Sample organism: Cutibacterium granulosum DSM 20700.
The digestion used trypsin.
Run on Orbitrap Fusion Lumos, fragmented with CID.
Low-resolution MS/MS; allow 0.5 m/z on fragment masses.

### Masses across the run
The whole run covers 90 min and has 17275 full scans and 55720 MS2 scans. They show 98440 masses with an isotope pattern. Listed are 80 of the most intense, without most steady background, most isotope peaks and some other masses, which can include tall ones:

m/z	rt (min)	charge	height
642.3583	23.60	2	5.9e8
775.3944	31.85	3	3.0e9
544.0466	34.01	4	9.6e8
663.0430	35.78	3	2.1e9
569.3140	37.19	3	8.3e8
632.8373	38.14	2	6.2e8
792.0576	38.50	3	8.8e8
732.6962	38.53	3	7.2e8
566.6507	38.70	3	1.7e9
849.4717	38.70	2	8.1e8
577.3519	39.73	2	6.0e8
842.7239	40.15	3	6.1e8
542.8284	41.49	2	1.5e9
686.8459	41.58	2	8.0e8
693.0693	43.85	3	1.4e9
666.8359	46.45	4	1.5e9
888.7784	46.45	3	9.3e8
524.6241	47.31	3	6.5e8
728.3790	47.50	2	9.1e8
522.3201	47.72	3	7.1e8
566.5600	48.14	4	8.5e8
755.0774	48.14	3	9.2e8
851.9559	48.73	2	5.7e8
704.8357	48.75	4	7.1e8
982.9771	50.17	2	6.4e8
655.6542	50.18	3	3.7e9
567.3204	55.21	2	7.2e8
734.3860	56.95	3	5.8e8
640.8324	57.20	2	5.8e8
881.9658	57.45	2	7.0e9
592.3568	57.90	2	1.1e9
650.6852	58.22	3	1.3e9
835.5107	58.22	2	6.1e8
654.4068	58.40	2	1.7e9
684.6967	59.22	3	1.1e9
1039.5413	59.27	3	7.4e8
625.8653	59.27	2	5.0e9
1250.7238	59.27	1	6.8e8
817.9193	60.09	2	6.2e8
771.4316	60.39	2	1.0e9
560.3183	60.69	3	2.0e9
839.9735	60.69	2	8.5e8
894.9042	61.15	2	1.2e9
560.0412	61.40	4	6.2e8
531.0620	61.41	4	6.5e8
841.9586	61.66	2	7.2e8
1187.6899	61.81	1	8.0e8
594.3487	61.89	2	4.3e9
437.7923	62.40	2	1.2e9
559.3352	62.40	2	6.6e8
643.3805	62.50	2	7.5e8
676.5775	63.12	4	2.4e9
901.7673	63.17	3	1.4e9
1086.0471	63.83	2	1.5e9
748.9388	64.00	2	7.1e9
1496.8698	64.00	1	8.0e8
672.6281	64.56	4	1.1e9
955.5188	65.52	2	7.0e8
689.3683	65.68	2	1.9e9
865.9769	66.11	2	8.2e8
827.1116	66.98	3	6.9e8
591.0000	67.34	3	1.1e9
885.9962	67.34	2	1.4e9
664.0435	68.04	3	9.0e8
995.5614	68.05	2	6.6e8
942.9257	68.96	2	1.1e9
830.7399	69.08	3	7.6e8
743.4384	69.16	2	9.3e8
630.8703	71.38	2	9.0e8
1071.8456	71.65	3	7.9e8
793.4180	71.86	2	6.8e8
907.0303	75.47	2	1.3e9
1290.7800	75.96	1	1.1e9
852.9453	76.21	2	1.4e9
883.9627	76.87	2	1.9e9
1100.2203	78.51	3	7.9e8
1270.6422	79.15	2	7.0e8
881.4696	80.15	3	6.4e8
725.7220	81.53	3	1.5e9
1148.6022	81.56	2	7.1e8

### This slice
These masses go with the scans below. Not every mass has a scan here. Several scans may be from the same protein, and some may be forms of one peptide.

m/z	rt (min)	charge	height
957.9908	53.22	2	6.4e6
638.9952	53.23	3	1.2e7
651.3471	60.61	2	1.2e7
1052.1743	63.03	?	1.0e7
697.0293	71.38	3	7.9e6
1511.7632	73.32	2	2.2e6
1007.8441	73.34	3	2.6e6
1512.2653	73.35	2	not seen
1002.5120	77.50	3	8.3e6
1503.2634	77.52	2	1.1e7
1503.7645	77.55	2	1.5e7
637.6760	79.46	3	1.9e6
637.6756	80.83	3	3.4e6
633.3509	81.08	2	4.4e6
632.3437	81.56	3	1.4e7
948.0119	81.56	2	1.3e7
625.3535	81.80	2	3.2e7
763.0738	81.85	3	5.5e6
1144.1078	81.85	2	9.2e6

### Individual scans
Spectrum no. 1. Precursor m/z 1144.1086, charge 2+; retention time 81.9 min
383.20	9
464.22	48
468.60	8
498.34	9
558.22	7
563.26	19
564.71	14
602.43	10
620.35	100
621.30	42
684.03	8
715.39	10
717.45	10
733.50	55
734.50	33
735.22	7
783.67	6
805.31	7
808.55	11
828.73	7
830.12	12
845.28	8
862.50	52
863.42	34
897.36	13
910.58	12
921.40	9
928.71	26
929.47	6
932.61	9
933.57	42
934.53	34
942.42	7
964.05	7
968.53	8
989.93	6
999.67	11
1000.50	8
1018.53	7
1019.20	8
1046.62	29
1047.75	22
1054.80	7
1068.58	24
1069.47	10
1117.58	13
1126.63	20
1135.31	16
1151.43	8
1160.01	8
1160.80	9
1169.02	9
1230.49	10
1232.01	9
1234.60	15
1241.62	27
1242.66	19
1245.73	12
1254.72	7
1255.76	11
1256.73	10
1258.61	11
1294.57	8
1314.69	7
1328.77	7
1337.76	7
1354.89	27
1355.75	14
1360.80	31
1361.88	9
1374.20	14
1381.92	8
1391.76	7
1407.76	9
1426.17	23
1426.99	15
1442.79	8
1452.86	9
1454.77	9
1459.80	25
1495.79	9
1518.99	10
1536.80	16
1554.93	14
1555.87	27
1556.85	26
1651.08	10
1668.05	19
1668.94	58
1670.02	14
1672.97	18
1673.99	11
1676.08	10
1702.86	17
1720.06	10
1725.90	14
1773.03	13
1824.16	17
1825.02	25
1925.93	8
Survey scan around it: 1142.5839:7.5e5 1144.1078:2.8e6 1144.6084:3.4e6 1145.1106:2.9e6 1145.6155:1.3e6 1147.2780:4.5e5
Likeliest peptide: GETEVVDVVAELLAEIGVTSTR (confidence 99%)
From: Peptidase M20 dimerisation domain-containing protein (L860_03140, A0A9X5LVM8)
Explained peaks: 464.22: y4 | 498.34: b5-H2O | 563.26: y5 | 620.35: y6 | 621.30: y6 13C | 733.50: y7 | 734.50: y7 13C | 862.50: y8 | 863.42: y8 13C | 910.58: b9-H2O | 933.57: y9 | 999.67: b10 | 1000.50: b10 13C | 1046.62: y10 | 1047.75: y10 13C | 1135.31: prec-H2O 2+ | 1241.62: b12 | 1242.66: b12 13C | 1337.76: b13-NH3 | 1354.89: b13 | 1355.75: b13 13C | 1407.76: b14-H2O | 1536.80: b15-H2O | 1554.93: b15 | 1668.05: b16 | 1672.97: y16 | 1673.99: y16 13C

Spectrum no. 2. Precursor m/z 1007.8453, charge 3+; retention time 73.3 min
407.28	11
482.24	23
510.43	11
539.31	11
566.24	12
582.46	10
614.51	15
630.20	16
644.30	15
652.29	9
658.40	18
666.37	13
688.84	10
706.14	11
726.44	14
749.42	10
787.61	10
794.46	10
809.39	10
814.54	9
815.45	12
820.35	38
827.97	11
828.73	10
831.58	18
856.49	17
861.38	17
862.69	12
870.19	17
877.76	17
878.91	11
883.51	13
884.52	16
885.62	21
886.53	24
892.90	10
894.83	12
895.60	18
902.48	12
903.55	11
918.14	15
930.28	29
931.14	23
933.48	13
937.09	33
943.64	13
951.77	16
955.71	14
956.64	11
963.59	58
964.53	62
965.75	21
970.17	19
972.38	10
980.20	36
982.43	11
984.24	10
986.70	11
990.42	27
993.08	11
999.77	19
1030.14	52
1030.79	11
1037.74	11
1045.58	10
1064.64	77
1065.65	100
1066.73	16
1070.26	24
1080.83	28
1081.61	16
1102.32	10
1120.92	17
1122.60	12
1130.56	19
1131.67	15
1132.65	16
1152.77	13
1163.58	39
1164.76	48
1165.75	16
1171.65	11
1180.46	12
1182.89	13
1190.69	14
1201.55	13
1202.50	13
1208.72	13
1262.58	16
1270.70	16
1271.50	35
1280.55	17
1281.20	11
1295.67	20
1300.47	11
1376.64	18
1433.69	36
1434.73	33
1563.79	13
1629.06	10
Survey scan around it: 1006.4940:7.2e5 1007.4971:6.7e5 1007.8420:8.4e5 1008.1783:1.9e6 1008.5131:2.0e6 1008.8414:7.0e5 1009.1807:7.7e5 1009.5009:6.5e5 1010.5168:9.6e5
Likeliest peptide: SLAPLGPLALM[Oxidation]AGSGC[Carbamidomethyl]TNMVTPTVLDAGYK (confidence 80%) or SLAPLGPLALMAGSGC[Carbamidomethyl]TNM[Oxidation]VTPTVLDAGYK (confidence 5%)
From: Peptidase M20 dimerisation domain-containing protein (L860_03140, A0A9X5LVM8)
Explained peaks under the best match: 482.24: b5 | 539.31: b6 | 582.46: y11 2+ | 666.37: y6 | 749.42: b8 | 820.35: b9 | 933.48: b10 | 963.59: y9 | 1030.14: b21 2+ | 1064.64: y10 | 1163.58: y11 | 1190.69: b13-H2O | 1208.72: b13 | 1270.70: y25 2+ | 1295.67: b14

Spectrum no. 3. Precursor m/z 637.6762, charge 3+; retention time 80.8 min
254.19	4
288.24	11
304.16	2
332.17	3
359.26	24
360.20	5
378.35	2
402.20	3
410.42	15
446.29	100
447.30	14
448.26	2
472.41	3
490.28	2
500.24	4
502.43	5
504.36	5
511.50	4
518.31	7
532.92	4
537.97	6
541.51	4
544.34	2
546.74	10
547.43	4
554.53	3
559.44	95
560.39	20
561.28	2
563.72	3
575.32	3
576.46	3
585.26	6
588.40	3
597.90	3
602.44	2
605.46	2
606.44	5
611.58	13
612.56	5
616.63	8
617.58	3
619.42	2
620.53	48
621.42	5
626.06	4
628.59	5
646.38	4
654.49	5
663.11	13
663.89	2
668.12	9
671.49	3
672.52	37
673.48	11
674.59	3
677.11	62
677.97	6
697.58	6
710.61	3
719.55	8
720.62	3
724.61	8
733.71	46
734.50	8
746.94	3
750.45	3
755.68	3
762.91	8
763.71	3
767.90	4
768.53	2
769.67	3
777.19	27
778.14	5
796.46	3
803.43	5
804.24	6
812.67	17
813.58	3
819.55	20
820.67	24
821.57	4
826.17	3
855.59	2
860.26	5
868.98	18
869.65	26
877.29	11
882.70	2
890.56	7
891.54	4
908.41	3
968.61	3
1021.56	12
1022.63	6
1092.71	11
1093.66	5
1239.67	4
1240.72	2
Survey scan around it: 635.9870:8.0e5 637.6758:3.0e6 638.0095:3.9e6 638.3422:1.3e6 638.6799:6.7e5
Likeliest peptide: GTLDMKDFLAM[Oxidation]ILSAIR (confidence 99%)
From: Peptidase M20 dimerisation domain-containing protein (L860_03140, A0A9X5LVM8)
Explained peaks: 254.19: b3-H2O | 288.24: y2 | 359.26: y3 | 360.20: y3 13C | 410.42: y7 2+ | 446.29: y4 | 447.30: y4 13C | 500.24: b5-H2O | 518.31: b5 | 546.74: b10 2+ | 559.44: y5 | 560.39: y5 13C | 611.58: b11-H2O 2+ | 620.53: b11 2+ | 646.38: b6 | 654.49: y6-H2O | 668.12: b12-H2O 2+ | 672.52: y6 | 673.48: y6 13C | 677.11: b12 2+ | 697.58: y12 2+ | 724.61: b13-H2O 2+ | 733.71: b13 2+ | 762.91: y13 2+ | 777.19: b14 2+ | 812.67: b15 2+ | 819.55: y7 | 820.67: y14 2+ | 868.98: b16 2+ | 877.29: y15 2+ | 890.56: y8 | 891.54: y8 13C | 908.41: b8 | 1021.56: b9 | 1022.63: b9 13C | 1092.71: b10 | 1093.66: b10 13C | 1239.67: b11 | 1240.72: b11 13C

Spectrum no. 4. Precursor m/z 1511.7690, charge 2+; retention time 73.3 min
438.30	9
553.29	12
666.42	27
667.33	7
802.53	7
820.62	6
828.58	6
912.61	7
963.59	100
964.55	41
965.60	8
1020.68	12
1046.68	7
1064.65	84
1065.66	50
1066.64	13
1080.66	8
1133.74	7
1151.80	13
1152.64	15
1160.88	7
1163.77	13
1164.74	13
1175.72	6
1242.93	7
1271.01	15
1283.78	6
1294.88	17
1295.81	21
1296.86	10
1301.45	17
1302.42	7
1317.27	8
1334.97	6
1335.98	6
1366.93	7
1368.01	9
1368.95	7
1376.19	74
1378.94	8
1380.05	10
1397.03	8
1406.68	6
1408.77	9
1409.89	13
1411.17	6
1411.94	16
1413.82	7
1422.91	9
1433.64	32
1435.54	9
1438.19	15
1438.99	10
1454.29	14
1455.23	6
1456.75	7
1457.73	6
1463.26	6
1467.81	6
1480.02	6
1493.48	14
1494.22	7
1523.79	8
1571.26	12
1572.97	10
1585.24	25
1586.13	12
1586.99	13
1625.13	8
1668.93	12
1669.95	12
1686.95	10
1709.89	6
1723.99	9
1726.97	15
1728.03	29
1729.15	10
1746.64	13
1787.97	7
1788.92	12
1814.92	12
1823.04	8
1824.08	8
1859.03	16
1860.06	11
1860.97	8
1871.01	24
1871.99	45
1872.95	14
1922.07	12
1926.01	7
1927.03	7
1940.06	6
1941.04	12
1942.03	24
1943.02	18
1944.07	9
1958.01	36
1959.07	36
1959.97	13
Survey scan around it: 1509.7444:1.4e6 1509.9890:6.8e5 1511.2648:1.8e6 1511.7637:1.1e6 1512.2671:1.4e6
Likeliest peptide: SLAPLGPLALM[Oxidation]AGSGC[Carbamidomethyl]TNMVTPTVLDAGYK isolated at M+1 (confidence 50%) or SLAPLGPLALM[Oxidation]AGSGC[Carbamidomethyl]TN[Deamidated]MVTPTVLDAGYK (confidence 45%)
From: Peptidase M20 dimerisation domain-containing protein (L860_03140, A0A9X5LVM8)
Explained peaks under the best match: 438.30: y4 | 553.29: y5 | 666.42: y6 | 667.33: y6 13C | 802.53: b9-H2O | 820.62: b9 | 963.59: y9 | 964.55: y9 13C | 1046.68: y10-H2O | 1064.65: y10 | 1065.66: y10 13C | 1080.66: b11 | 1133.74: b12-H2O | 1151.80: b12 | 1163.77: y11 | 1271.01: y25 2+ | 1294.88: y12 | 1295.81: b14 | 1296.86: b14 13C | 1334.97: b15-H2O | 1335.98: b15-H2O 13C | 1366.93: y27-H2O 2+ | 1408.77: y13 | 1467.81: y29 2+ | 1669.95: y15 | 1726.97: y16 | 1728.03: b18 | 1729.15: b18 13C | 1859.03: b19 | 1860.06: b19 13C | 1871.01: y18 | 1940.06: b20-H2O | 1941.04: b20-NH3 | 1942.03: y19 | 1943.02: y19 13C | 1958.01: b20 | 1959.07: b20 13C

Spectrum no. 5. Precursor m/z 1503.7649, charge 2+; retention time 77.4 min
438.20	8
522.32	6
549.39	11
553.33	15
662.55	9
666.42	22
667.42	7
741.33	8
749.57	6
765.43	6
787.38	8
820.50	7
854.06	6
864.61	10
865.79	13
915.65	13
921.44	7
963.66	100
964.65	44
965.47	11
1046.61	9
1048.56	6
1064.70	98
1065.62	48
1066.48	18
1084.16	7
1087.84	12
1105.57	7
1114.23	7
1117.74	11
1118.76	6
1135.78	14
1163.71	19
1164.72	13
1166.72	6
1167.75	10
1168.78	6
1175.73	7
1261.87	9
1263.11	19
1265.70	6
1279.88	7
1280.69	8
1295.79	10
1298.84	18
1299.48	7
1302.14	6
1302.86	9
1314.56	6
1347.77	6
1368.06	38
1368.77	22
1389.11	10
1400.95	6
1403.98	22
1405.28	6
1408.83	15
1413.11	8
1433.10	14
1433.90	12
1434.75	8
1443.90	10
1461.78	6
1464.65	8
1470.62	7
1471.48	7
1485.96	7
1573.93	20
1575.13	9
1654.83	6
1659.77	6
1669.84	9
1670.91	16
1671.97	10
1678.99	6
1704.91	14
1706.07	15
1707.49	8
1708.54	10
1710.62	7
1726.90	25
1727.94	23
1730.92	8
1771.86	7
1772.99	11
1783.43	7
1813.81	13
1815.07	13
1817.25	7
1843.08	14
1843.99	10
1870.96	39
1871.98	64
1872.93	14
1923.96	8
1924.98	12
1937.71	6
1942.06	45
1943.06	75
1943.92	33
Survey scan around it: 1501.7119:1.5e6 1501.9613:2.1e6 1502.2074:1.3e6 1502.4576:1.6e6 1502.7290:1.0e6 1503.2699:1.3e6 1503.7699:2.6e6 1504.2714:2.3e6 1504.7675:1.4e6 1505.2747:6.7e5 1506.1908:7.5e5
Likeliest peptide: SLAPLGPLALMAGSGC[Carbamidomethyl]TNMVTPTVLDAGYK isolated at M+1 (confidence 98%)
From: Peptidase M20 dimerisation domain-containing protein (L860_03140, A0A9X5LVM8)
Explained peaks: 438.20: y4 | 553.33: y5 | 666.42: y6 | 667.42: y6 13C | 749.57: b8 | 765.43: y7 | 820.50: b9 | 915.65: b10-H2O | 963.66: y9 | 964.65: y9 13C | 1046.61: y10-H2O or b11-H2O | 1064.70: y10 or b11 | 1117.74: b12-H2O | 1135.78: b12 | 1163.71: y11 | 1175.73: b13-NH3 | 1261.87: b14-H2O | 1279.88: b14 | 1368.06: y27 2+ | 1408.83: y13 | 1669.84: y15 | 1726.90: y16 | 1727.94: y16 13C | 1813.81: y17 | 1843.08: b19 | 1843.99: b19 13C | 1870.96: y18 | 1924.98: b20-NH3 or y19-NH3 | 1942.06: y19 or b20

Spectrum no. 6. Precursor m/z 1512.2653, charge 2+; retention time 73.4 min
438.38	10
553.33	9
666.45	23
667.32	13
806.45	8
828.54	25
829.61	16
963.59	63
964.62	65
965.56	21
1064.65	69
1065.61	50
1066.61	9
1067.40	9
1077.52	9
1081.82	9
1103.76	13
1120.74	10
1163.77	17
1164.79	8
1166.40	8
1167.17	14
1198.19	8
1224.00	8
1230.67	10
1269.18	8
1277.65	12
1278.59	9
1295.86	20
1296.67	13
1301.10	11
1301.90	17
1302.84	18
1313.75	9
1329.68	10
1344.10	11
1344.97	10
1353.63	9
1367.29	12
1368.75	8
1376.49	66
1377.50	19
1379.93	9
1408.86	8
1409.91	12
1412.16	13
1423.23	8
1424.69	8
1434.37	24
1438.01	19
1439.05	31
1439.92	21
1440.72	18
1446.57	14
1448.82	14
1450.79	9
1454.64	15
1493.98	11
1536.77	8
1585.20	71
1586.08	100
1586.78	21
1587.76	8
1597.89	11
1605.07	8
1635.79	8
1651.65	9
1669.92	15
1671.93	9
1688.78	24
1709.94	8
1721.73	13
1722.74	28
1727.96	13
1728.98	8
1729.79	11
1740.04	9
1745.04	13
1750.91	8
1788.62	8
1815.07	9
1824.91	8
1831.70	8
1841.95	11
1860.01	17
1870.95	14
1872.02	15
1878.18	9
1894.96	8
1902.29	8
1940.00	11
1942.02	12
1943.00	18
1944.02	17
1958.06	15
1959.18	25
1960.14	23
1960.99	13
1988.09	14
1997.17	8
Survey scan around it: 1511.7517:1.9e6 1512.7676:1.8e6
Likeliest peptide: SLAPLGPLALM[Oxidation]AGSGC[Carbamidomethyl]TNMVTPTVLDAGYK isolated at M+2 (confidence 55%) or SLAPLGPLALM[Oxidation]AGSGC[Carbamidomethyl]TN[Deamidated]MVTPTVLDAGYK isolated at M+1 (confidence 30%)
From: Peptidase M20 dimerisation domain-containing protein (L860_03140, A0A9X5LVM8)
Explained peaks under the best match: 438.38: y4 | 553.33: y5 | 666.45: y6 | 667.32: y6 13C | 963.59: y9 | 1064.65: y10 | 1065.61: y10 13C | 1163.77: y11 | 1164.79: y11 13C | 1277.65: y12-NH3 or b14-H2O | 1295.86: b14 | 1296.67: b14 13C | 1408.86: y13 | 1669.92: y15 | 1727.96: b18 | 1728.98: b18 13C | 1841.95: b19-NH3 | 1870.95: y18 | 1872.02: y18 13C | 1940.00: b20-H2O | 1942.02: y19 | 1958.06: b20

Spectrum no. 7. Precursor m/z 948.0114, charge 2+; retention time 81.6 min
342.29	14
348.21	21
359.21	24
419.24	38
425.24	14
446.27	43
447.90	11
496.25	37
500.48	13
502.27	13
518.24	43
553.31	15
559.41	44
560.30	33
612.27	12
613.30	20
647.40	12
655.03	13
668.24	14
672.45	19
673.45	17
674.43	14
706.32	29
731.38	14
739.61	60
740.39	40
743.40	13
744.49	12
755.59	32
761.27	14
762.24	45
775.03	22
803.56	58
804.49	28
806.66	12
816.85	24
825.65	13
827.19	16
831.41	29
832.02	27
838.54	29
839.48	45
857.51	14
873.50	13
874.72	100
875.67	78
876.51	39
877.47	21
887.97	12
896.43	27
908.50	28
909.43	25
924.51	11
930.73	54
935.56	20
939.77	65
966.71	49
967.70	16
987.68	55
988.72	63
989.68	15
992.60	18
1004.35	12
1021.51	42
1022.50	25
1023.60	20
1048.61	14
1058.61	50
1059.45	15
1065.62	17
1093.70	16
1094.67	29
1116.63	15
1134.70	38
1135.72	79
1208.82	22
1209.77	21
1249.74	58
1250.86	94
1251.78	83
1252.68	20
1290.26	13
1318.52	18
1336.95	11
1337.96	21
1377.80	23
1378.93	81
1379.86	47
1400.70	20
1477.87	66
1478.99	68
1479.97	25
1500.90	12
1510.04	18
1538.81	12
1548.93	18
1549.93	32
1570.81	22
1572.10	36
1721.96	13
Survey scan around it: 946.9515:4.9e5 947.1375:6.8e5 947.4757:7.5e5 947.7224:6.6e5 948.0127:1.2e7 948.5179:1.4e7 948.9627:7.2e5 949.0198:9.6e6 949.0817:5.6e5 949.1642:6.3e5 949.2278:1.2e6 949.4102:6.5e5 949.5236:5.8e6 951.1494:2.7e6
Relative to scan 3, the neutral mass is about 16.00 Da lighter. The peaks in common include scan 3's b5, b8, b9, y4, y5 and y6. Shifted by that mass: scan 3's y7 to 803.56, y8 to 874.72.
Likeliest peptide: GTLDMKDFLAMILSAIR (confidence 99%)
From: Peptidase M20 dimerisation domain-containing protein (L860_03140, A0A9X5LVM8)
Explained peaks: 342.29: y3-NH3 | 359.21: y3 or a4 | 446.27: y4 | 518.24: b5 | 559.41: y5 | 672.45: y6 | 743.40: b7-H2O | 761.27: b7 | 803.56: y7 | 804.49: y7 13C | 857.51: y8-NH3 | 874.72: y8 | 908.50: b8 | 987.68: y9 | 1021.51: b9 | 1022.50: b9 13C | 1134.70: y10 | 1249.74: y11 | 1377.80: y12

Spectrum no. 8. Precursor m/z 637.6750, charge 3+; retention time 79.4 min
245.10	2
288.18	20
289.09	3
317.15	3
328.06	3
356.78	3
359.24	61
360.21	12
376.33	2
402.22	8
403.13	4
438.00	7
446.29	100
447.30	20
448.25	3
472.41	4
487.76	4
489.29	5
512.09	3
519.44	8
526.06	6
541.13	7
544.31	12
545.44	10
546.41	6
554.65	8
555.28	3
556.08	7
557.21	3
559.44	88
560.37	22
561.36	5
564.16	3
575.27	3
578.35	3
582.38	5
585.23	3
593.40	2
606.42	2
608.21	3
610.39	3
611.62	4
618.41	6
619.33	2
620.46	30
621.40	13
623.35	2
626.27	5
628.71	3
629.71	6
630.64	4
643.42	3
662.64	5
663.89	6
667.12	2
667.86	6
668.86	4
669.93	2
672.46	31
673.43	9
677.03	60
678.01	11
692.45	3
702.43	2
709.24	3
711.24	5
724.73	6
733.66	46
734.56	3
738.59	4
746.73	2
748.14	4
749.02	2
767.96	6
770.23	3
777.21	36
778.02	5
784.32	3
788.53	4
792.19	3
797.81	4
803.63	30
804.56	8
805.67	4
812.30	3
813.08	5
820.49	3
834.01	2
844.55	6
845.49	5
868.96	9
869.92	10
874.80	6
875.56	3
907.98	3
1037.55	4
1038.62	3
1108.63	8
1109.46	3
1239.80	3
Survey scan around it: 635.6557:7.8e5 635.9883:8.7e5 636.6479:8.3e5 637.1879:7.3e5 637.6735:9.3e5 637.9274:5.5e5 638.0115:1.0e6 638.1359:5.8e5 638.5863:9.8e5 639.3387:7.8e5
Same precursor as scan 3. A modification may sit on another residue here, which would move the fragments between the two sites. Recurring here: scan 3's b12 2+, b13 2+, b16 2+, y2, y3, y4, y5 and y6.
Likeliest peptide: GTLDM[Oxidation]KDFLAMILSAIR (confidence 99%)
From: Peptidase M20 dimerisation domain-containing protein (L860_03140, A0A9X5LVM8)
Explained peaks: 288.18: y2 | 359.24: y3 | 360.21: y3 13C | 446.29: y4 | 447.30: y4 13C | 559.44: y5 | 560.37: y5 13C | 620.46: b11 2+ | 672.46: y6 | 673.43: y6 13C | 677.03: b12 2+ | 733.66: b13 2+ | 777.21: b14 2+ or b7 | 803.63: y7 or b15-H2O 2+ | 868.96: b16 2+ | 1037.55: b9 | 1038.62: b9 13C | 1108.63: b10 | 1109.46: b10 13C

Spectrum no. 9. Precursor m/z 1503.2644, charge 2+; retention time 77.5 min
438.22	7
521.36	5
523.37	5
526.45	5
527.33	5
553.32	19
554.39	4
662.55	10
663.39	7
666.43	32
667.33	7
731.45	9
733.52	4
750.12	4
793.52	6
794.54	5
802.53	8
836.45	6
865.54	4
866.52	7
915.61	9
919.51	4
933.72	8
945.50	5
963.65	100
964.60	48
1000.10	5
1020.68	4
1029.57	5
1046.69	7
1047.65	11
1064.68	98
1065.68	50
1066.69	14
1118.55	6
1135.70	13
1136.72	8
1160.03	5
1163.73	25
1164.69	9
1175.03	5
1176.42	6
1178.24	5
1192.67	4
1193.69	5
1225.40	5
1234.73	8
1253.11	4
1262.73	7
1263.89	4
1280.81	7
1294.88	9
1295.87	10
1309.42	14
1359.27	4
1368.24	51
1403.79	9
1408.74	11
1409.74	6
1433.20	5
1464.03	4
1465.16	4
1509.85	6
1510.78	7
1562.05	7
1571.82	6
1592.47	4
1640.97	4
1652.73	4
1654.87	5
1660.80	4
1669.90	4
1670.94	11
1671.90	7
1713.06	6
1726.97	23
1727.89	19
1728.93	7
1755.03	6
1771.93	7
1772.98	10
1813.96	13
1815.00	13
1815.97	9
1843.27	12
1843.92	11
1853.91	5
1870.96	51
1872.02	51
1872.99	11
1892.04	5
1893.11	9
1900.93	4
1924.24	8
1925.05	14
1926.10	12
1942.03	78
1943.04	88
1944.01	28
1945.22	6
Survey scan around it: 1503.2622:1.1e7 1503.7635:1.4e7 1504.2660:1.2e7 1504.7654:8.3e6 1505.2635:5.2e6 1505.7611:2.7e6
Likeliest peptide: SLAPLGPLALMAGSGC[Carbamidomethyl]TNMVTPTVLDAGYK (confidence 99%)
From: Peptidase M20 dimerisation domain-containing protein (L860_03140, A0A9X5LVM8)
Explained peaks: 438.22: y4 | 521.36: b6-H2O | 553.32: y5 | 554.39: y5 13C | 666.43: y6 | 667.33: y6 13C | 731.45: b8-H2O | 802.53: b9-H2O | 866.52: y8 | 915.61: b10-H2O | 933.72: b10 | 945.50: y9-H2O | 963.65: y9 | 964.60: y9 13C | 1047.65: y10-NH3 or b11-NH3 | 1064.68: y10 or b11 | 1135.70: b12 | 1136.72: b12 13C | 1163.73: y11 | 1164.69: y11 13C | 1192.67: b13 | 1294.88: y12 | 1408.74: y13 | 1409.74: y13 13C | 1509.85: y14 | 1510.78: y14 13C | 1669.90: y15 | 1726.97: y16 | 1727.89: y16 13C | 1813.96: y17 | 1815.00: y17 13C | 1853.91: y18-NH3 | 1870.96: y18 | 1872.02: y18 13C | 1925.05: b20-NH3 | 1926.10: b20-NH3 13C | 1942.03: y19 | 1943.04: y19 13C

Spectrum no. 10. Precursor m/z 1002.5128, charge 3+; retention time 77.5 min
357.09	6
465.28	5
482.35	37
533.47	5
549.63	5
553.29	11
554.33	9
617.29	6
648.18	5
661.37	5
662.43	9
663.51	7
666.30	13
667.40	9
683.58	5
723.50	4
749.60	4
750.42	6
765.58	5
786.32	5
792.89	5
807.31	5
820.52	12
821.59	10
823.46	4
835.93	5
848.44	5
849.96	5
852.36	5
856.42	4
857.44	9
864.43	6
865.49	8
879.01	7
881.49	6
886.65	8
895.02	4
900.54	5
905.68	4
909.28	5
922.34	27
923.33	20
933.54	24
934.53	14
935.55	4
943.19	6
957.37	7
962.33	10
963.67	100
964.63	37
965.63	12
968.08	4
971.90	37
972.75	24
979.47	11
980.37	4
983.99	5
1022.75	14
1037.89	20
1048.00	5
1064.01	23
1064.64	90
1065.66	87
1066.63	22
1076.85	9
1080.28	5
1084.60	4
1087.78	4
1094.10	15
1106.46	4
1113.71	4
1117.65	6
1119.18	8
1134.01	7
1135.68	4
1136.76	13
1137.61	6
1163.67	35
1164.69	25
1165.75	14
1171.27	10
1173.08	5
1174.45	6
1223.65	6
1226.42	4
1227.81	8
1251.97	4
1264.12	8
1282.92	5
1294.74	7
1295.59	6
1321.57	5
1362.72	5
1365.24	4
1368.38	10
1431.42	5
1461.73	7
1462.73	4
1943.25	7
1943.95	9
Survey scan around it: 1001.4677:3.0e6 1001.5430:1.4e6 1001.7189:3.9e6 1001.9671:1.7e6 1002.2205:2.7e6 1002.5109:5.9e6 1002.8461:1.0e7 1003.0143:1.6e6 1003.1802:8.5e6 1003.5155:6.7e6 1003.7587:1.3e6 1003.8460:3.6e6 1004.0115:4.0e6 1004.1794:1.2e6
Same neutral mass as scan 9, at another charge and at about the same time. The peaks in common include scan 9's b10, b12, y5, y6, y9, y11 and y12.
Likeliest peptide: SLAPLGPLALMAGSGC[Carbamidomethyl]TNMVTPTVLDAGYK (confidence 90%)
From: Peptidase M20 dimerisation domain-containing protein (L860_03140, A0A9X5LVM8)
Explained peaks: 482.35: b5 | 553.29: y5 | 666.30: y6 | 749.60: b8 | 765.58: y7 | 820.52: b9 | 848.44: y8-H2O | 856.42: b18 2+ | 922.34: b19 2+ | 933.54: b10 | 934.53: b10 13C | 963.67: y9 | 964.63: y9 13C | 971.90: y19 2+ or b20 2+ | 1064.64: b11 or y10 | 1117.65: b12-H2O | 1135.68: b12 | 1163.67: y11 | 1164.69: y11 13C | 1294.74: y12 | 1295.59: y12 13C

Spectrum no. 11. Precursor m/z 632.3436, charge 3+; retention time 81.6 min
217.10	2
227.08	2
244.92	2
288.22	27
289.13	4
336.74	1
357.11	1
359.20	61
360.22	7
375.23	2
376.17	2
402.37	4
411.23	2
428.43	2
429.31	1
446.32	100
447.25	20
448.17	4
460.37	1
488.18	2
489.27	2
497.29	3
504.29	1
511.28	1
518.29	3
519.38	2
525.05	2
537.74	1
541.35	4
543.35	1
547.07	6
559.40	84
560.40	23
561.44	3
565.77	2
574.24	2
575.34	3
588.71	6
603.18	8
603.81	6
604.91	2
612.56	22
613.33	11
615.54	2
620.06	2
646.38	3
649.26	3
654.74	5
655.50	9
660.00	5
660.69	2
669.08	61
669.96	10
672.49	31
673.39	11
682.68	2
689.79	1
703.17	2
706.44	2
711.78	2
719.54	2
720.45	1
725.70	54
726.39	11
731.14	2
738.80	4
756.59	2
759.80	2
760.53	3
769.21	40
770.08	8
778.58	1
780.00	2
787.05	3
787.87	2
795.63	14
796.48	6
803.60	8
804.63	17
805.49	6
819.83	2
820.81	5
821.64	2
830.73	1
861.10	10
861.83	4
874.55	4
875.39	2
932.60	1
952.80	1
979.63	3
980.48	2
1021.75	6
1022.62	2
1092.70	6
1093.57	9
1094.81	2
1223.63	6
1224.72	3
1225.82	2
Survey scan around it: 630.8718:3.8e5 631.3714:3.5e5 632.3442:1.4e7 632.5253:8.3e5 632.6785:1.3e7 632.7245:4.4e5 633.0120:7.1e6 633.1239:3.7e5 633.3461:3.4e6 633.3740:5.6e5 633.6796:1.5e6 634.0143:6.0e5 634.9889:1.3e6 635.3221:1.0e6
The same neutral mass as scan 7, at another charge and at about the same time. Shared peaks include scan 7's b5, y4, y5, y6, y7 and y8.
Likeliest peptide: GTLDMKDFLAMILSAIR (confidence 99%)
From: Peptidase M20 dimerisation domain-containing protein (L860_03140, A0A9X5LVM8)
Explained peaks: 288.22: y2 | 359.20: y3 | 360.22: y3 13C | 402.37: y7 2+ | 446.32: y4 | 447.25: y4 13C | 518.29: b5 | 541.35: y5-H2O | 559.40: y5 | 560.40: y5 13C | 612.56: b11 2+ | 646.38: b6 | 655.50: y6-NH3 | 669.08: b12 2+ | 672.49: y6 | 673.39: y6 13C | 725.70: b13 2+ | 769.21: b14 2+ | 795.63: b15-H2O 2+ | 803.60: y7 | 804.63: b15 2+ | 861.10: b16 2+ | 874.55: y8 | 875.39: y8 13C | 1092.70: b10 | 1223.63: b11 | 1224.72: b11 13C

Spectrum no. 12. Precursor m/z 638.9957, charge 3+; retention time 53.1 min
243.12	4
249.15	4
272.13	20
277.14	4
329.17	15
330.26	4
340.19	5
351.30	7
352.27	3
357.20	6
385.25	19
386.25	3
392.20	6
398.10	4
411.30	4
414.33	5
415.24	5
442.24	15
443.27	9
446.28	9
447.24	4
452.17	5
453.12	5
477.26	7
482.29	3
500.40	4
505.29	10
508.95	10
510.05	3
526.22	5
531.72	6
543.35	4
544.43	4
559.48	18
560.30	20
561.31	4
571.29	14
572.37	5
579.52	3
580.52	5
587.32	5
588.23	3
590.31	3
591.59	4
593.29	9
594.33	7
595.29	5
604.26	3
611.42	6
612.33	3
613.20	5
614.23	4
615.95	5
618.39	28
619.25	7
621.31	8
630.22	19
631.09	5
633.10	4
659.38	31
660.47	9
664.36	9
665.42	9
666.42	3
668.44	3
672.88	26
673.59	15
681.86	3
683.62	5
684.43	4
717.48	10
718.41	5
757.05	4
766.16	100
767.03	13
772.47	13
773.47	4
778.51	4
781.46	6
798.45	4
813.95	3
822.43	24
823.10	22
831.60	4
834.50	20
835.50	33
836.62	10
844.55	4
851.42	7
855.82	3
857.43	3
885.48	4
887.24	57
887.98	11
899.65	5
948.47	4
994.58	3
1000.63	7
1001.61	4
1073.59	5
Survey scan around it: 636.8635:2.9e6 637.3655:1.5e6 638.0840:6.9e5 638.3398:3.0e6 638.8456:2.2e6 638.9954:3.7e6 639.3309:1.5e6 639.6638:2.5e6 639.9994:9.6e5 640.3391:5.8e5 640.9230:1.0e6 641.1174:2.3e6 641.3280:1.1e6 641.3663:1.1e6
Likeliest peptide: AAELWNLTIDRDNVER (confidence 98%)
From: Peptidase M20 dimerisation domain-containing protein (L860_03140, A0A9X5LVM8)
Explained peaks: 272.13: b3 | 385.25: b4 | 508.95: y8 2+ | 559.48: y9 2+ | 571.29: b5 | 572.37: b5 13C | 672.88: y11 2+ | 766.16: y12 2+ | 798.45: b7 | 822.43: y13 2+ | 887.24: y14 2+

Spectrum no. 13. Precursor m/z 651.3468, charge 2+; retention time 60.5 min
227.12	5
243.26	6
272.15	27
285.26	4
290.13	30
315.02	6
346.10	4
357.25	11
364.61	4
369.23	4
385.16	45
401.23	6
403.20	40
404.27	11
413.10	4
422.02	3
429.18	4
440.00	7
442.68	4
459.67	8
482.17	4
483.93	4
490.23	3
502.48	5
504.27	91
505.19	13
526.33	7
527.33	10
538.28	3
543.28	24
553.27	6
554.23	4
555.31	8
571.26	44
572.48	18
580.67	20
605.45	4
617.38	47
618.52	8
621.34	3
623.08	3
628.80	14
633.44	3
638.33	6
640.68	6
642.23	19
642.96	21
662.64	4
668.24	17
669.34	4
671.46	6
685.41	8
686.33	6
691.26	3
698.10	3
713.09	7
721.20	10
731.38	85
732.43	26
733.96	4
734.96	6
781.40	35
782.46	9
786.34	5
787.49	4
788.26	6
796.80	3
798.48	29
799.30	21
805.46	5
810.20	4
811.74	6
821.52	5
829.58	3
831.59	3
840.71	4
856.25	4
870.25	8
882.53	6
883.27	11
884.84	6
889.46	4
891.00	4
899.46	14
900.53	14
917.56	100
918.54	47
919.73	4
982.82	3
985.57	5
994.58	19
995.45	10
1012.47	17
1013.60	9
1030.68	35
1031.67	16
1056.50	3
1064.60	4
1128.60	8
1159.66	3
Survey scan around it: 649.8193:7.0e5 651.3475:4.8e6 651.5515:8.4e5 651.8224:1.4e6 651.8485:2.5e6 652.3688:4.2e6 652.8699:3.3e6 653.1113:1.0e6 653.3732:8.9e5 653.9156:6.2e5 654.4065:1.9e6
Compared with scan 12, the neutral mass is about 613.29 Da lighter. Recurring here: scan 12's b3, b4, b5 and b7.
Likeliest peptide: AAELWNLTIDR (confidence 99%)
From: Peptidase M20 dimerisation domain-containing protein (L860_03140, A0A9X5LVM8)
Explained peaks: 272.15: b3 | 290.13: y2 | 357.25: a4 | 385.16: b4 | 403.20: y3 | 404.27: y3 13C | 504.27: y4 | 505.19: y4 13C | 543.28: a5 | 553.27: b5-H2O | 571.26: b5 | 617.38: y5 | 618.52: y5 13C | 642.23: prec-H2O 2+ | 668.24: b6-NH3 | 669.34: b6-NH3 13C | 685.41: b6 | 731.38: y6 | 732.43: y6 13C | 781.40: b7-NH3 | 782.46: b7-NH3 13C | 798.48: b7 | 899.46: b8 | 917.56: y7 | 918.54: y7 13C | 994.58: b9-H2O | 995.45: b9-H2O 13C | 1012.47: b9 | 1013.60: b9 13C | 1030.68: y8 | 1031.67: y8 13C | 1159.66: y9

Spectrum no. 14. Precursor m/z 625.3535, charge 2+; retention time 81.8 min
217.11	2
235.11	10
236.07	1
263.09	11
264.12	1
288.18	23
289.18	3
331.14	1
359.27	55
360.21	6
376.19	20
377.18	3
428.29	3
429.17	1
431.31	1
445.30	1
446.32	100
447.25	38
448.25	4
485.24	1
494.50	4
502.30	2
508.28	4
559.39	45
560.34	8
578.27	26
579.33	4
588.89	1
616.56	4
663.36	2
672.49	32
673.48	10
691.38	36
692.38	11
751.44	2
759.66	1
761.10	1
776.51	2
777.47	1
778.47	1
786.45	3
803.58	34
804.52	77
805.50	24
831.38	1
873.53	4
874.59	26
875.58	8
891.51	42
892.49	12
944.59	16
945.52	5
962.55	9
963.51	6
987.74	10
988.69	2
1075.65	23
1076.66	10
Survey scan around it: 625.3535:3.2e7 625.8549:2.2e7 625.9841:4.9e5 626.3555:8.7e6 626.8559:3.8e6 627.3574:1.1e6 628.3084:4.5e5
Compared with scan 7, this peptide measures about 645.32 Da lighter. The peaks in common include scan 7's y4, y5, y6, y7, y8 and y9. Shifted by that mass: scan 7's b8 to 263.09 (b2 here), b9 to 376.19 (b3 here).
Likeliest peptide: DFLAMILSAIR (confidence 99%)
From: Peptidase M20 dimerisation domain-containing protein (L860_03140, A0A9X5LVM8)
Explained peaks: 235.11: a2 | 263.09: b2 | 288.18: y2 | 359.27: y3 | 360.21: y3 13C | 376.19: b3 | 377.18: b3 13C | 428.29: y4-H2O | 446.32: y4 | 494.50: y9 2+ | 559.39: y5 | 578.27: b5 | 579.33: b5 13C | 616.56: prec-H2O 2+ | 672.49: y6 | 673.48: y6 13C | 691.38: b6 | 692.38: b6 13C | 776.51: a7 | 803.58: y7 | 804.52: b7 | 805.50: b7 13C | 873.53: b8-H2O | 874.59: y8 | 875.58: y8 13C | 891.51: b8 | 892.49: b8 13C | 944.59: b9-H2O | 962.55: b9 | 963.51: b9 13C | 987.74: y9 | 988.69: y9 13C | 1075.65: b10 | 1076.66: b10 13C

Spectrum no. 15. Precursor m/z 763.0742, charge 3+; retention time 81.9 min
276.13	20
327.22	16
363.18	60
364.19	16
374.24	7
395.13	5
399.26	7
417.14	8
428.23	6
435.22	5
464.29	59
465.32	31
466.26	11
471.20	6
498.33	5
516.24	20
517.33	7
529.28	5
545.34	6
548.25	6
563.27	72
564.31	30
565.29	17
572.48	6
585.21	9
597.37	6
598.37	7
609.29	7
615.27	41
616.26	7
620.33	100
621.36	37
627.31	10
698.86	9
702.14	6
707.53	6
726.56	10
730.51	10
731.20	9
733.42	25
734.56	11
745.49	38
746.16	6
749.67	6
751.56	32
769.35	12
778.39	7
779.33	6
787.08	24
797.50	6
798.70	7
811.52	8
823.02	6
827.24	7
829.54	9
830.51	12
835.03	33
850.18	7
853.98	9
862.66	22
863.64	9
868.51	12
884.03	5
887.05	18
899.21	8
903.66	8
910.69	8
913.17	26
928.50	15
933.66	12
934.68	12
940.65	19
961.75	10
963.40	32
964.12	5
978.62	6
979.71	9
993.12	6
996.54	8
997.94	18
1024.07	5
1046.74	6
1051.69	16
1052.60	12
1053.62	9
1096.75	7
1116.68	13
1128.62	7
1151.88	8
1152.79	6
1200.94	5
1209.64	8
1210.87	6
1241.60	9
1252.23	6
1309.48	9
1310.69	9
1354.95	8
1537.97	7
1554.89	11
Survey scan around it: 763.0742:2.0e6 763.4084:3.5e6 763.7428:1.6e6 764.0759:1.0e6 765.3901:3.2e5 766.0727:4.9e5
Same neutral mass as scan 1, at another charge and at about the same time. Shared peaks include that scan's b12, b15, y4, y5, y6 and y7.
Likeliest peptide: GETEVVDVVAELLAEIGVTSTR (confidence 99%)
From: Peptidase M20 dimerisation domain-containing protein (L860_03140, A0A9X5LVM8)
Explained peaks: 276.13: y2 | 363.18: y3 | 364.19: y3 13C | 417.14: b4 | 464.29: y4 | 516.24: b5 | 517.33: b5 13C | 545.34: y5-H2O | 563.27: y5 | 564.31: y5 13C | 597.37: b6-H2O | 615.27: b6 | 616.26: b6 13C | 620.33: y6 | 733.42: y7 | 734.56: y7 13C | 853.98: b17-H2O 2+ | 903.66: b18-H2O 2+ | 928.50: b9 | 963.40: b19 2+ | 1128.62: b11 | 1241.60: b12 | 1554.89: b15

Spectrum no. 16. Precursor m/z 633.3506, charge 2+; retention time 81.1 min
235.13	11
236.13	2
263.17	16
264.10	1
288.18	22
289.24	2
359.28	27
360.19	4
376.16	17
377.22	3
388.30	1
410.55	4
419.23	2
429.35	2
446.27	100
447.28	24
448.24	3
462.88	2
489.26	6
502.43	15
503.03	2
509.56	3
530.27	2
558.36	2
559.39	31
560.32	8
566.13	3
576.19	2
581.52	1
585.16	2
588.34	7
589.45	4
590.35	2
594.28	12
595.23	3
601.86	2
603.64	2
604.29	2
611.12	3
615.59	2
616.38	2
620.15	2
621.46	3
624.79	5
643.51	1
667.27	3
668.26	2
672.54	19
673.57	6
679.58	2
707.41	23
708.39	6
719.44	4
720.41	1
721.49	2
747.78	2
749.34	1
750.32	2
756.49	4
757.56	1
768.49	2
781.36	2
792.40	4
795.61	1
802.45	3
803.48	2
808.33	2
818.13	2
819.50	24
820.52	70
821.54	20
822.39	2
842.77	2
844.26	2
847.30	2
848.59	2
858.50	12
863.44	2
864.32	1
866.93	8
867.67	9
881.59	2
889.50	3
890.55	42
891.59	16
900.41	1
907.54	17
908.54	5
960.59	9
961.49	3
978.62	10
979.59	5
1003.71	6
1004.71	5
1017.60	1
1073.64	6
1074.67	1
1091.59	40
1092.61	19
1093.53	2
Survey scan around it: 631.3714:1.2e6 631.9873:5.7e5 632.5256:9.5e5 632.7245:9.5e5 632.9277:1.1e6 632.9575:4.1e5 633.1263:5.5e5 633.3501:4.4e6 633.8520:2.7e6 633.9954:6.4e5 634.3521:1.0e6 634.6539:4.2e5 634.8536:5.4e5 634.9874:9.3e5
Relative to scan 14, the neutral mass is about 15.99 Da heavier. Shared peaks include that scan's b2, b3, y2, y3, y4, y5 and y6. Moved by the same mass: scan 14's b5 to 594.28, b6 to 707.41, b7 to 820.52, b8 to 907.54, b9 to 978.62.
Likeliest peptide: DFLAM[Oxidation]ILSAIR (confidence 99%)
From: Peptidase M20 dimerisation domain-containing protein (L860_03140, A0A9X5LVM8)
Explained peaks: 235.13: a2 | 263.17: b2 | 288.18: y2 | 359.28: y3 | 360.19: y3 13C | 376.16: b3 | 377.22: b3 13C | 419.23: a4 | 446.27: y4 | 447.28: b4 | 448.24: b4 13C | 502.43: y9 2+ | 559.39: y5 | 560.32: y5 13C | 594.28: b5 | 595.23: b5 13C | 672.54: y6 | 673.57: y6 13C | 707.41: b6 | 708.39: b6 13C | 819.50: y7 | 820.52: b7 | 821.54: b7 13C | 889.50: b8-H2O | 890.55: y8 | 891.59: y8 13C | 907.54: b8 | 908.54: b8 13C | 960.59: b9-H2O | 961.49: b9-H2O 13C | 978.62: b9 | 979.59: b9 13C | 1003.71: y9 | 1073.64: b10-H2O | 1074.67: b10-H2O 13C | 1091.59: b10 | 1092.61: b10 13C

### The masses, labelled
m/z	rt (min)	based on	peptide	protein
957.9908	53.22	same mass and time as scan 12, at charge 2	AAELWNLTIDRDNVER	Peptidase M20 dimerisation domain-containing protein (A0A9X5LVM8)
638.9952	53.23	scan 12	AAELWNLTIDRDNVER	Peptidase M20 dimerisation domain-containing protein (A0A9X5LVM8)
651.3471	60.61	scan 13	AAELWNLTIDR	Peptidase M20 dimerisation domain-containing protein (A0A9X5LVM8)
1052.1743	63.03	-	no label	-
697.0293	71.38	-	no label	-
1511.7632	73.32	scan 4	SLAPLGPLALM[Oxidation]AGSGC[Carbamidomethyl]TNMVTPTVLDAGYK isolated at M+1 (uncertain)	Peptidase M20 dimerisation domain-containing protein (A0A9X5LVM8)
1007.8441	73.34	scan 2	SLAPLGPLALM[Oxidation]AGSGC[Carbamidomethyl]TNMVTPTVLDAGYK (site uncertain)	Peptidase M20 dimerisation domain-containing protein (A0A9X5LVM8)
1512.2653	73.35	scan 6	SLAPLGPLALM[Oxidation]AGSGC[Carbamidomethyl]TNMVTPTVLDAGYK isolated at M+2 (uncertain)	Peptidase M20 dimerisation domain-containing protein (A0A9X5LVM8)
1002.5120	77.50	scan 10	SLAPLGPLALMAGSGC[Carbamidomethyl]TNMVTPTVLDAGYK	Peptidase M20 dimerisation domain-containing protein (A0A9X5LVM8)
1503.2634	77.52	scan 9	SLAPLGPLALMAGSGC[Carbamidomethyl]TNMVTPTVLDAGYK	Peptidase M20 dimerisation domain-containing protein (A0A9X5LVM8)
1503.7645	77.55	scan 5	SLAPLGPLALMAGSGC[Carbamidomethyl]TNMVTPTVLDAGYK isolated at M+1	Peptidase M20 dimerisation domain-containing protein (A0A9X5LVM8)
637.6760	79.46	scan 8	GTLDM[Oxidation]KDFLAMILSAIR	Peptidase M20 dimerisation domain-containing protein (A0A9X5LVM8)
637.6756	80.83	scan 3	GTLDMKDFLAM[Oxidation]ILSAIR	Peptidase M20 dimerisation domain-containing protein (A0A9X5LVM8)
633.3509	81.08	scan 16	DFLAM[Oxidation]ILSAIR	Peptidase M20 dimerisation domain-containing protein (A0A9X5LVM8)
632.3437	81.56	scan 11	GTLDMKDFLAMILSAIR	Peptidase M20 dimerisation domain-containing protein (A0A9X5LVM8)
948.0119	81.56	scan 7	GTLDMKDFLAMILSAIR	Peptidase M20 dimerisation domain-containing protein (A0A9X5LVM8)
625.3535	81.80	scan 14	DFLAMILSAIR	Peptidase M20 dimerisation domain-containing protein (A0A9X5LVM8)
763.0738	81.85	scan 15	GETEVVDVVAELLAEIGVTSTR	Peptidase M20 dimerisation domain-containing protein (A0A9X5LVM8)
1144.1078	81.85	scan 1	GETEVVDVVAELLAEIGVTSTR	Peptidase M20 dimerisation domain-containing protein (A0A9X5LVM8)

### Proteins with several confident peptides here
- Scans 1, 2, 3, 4, 5, 6, 7, 8, 9, 10, 11, 12, 13, 14, 15 and 16: 6 peptides of Peptidase M20 dimerisation domain-containing protein (L860_03140, A0A9X5LVM8). These scans cover residues 40-61, 121-137 and 263-308 of its 449 residues.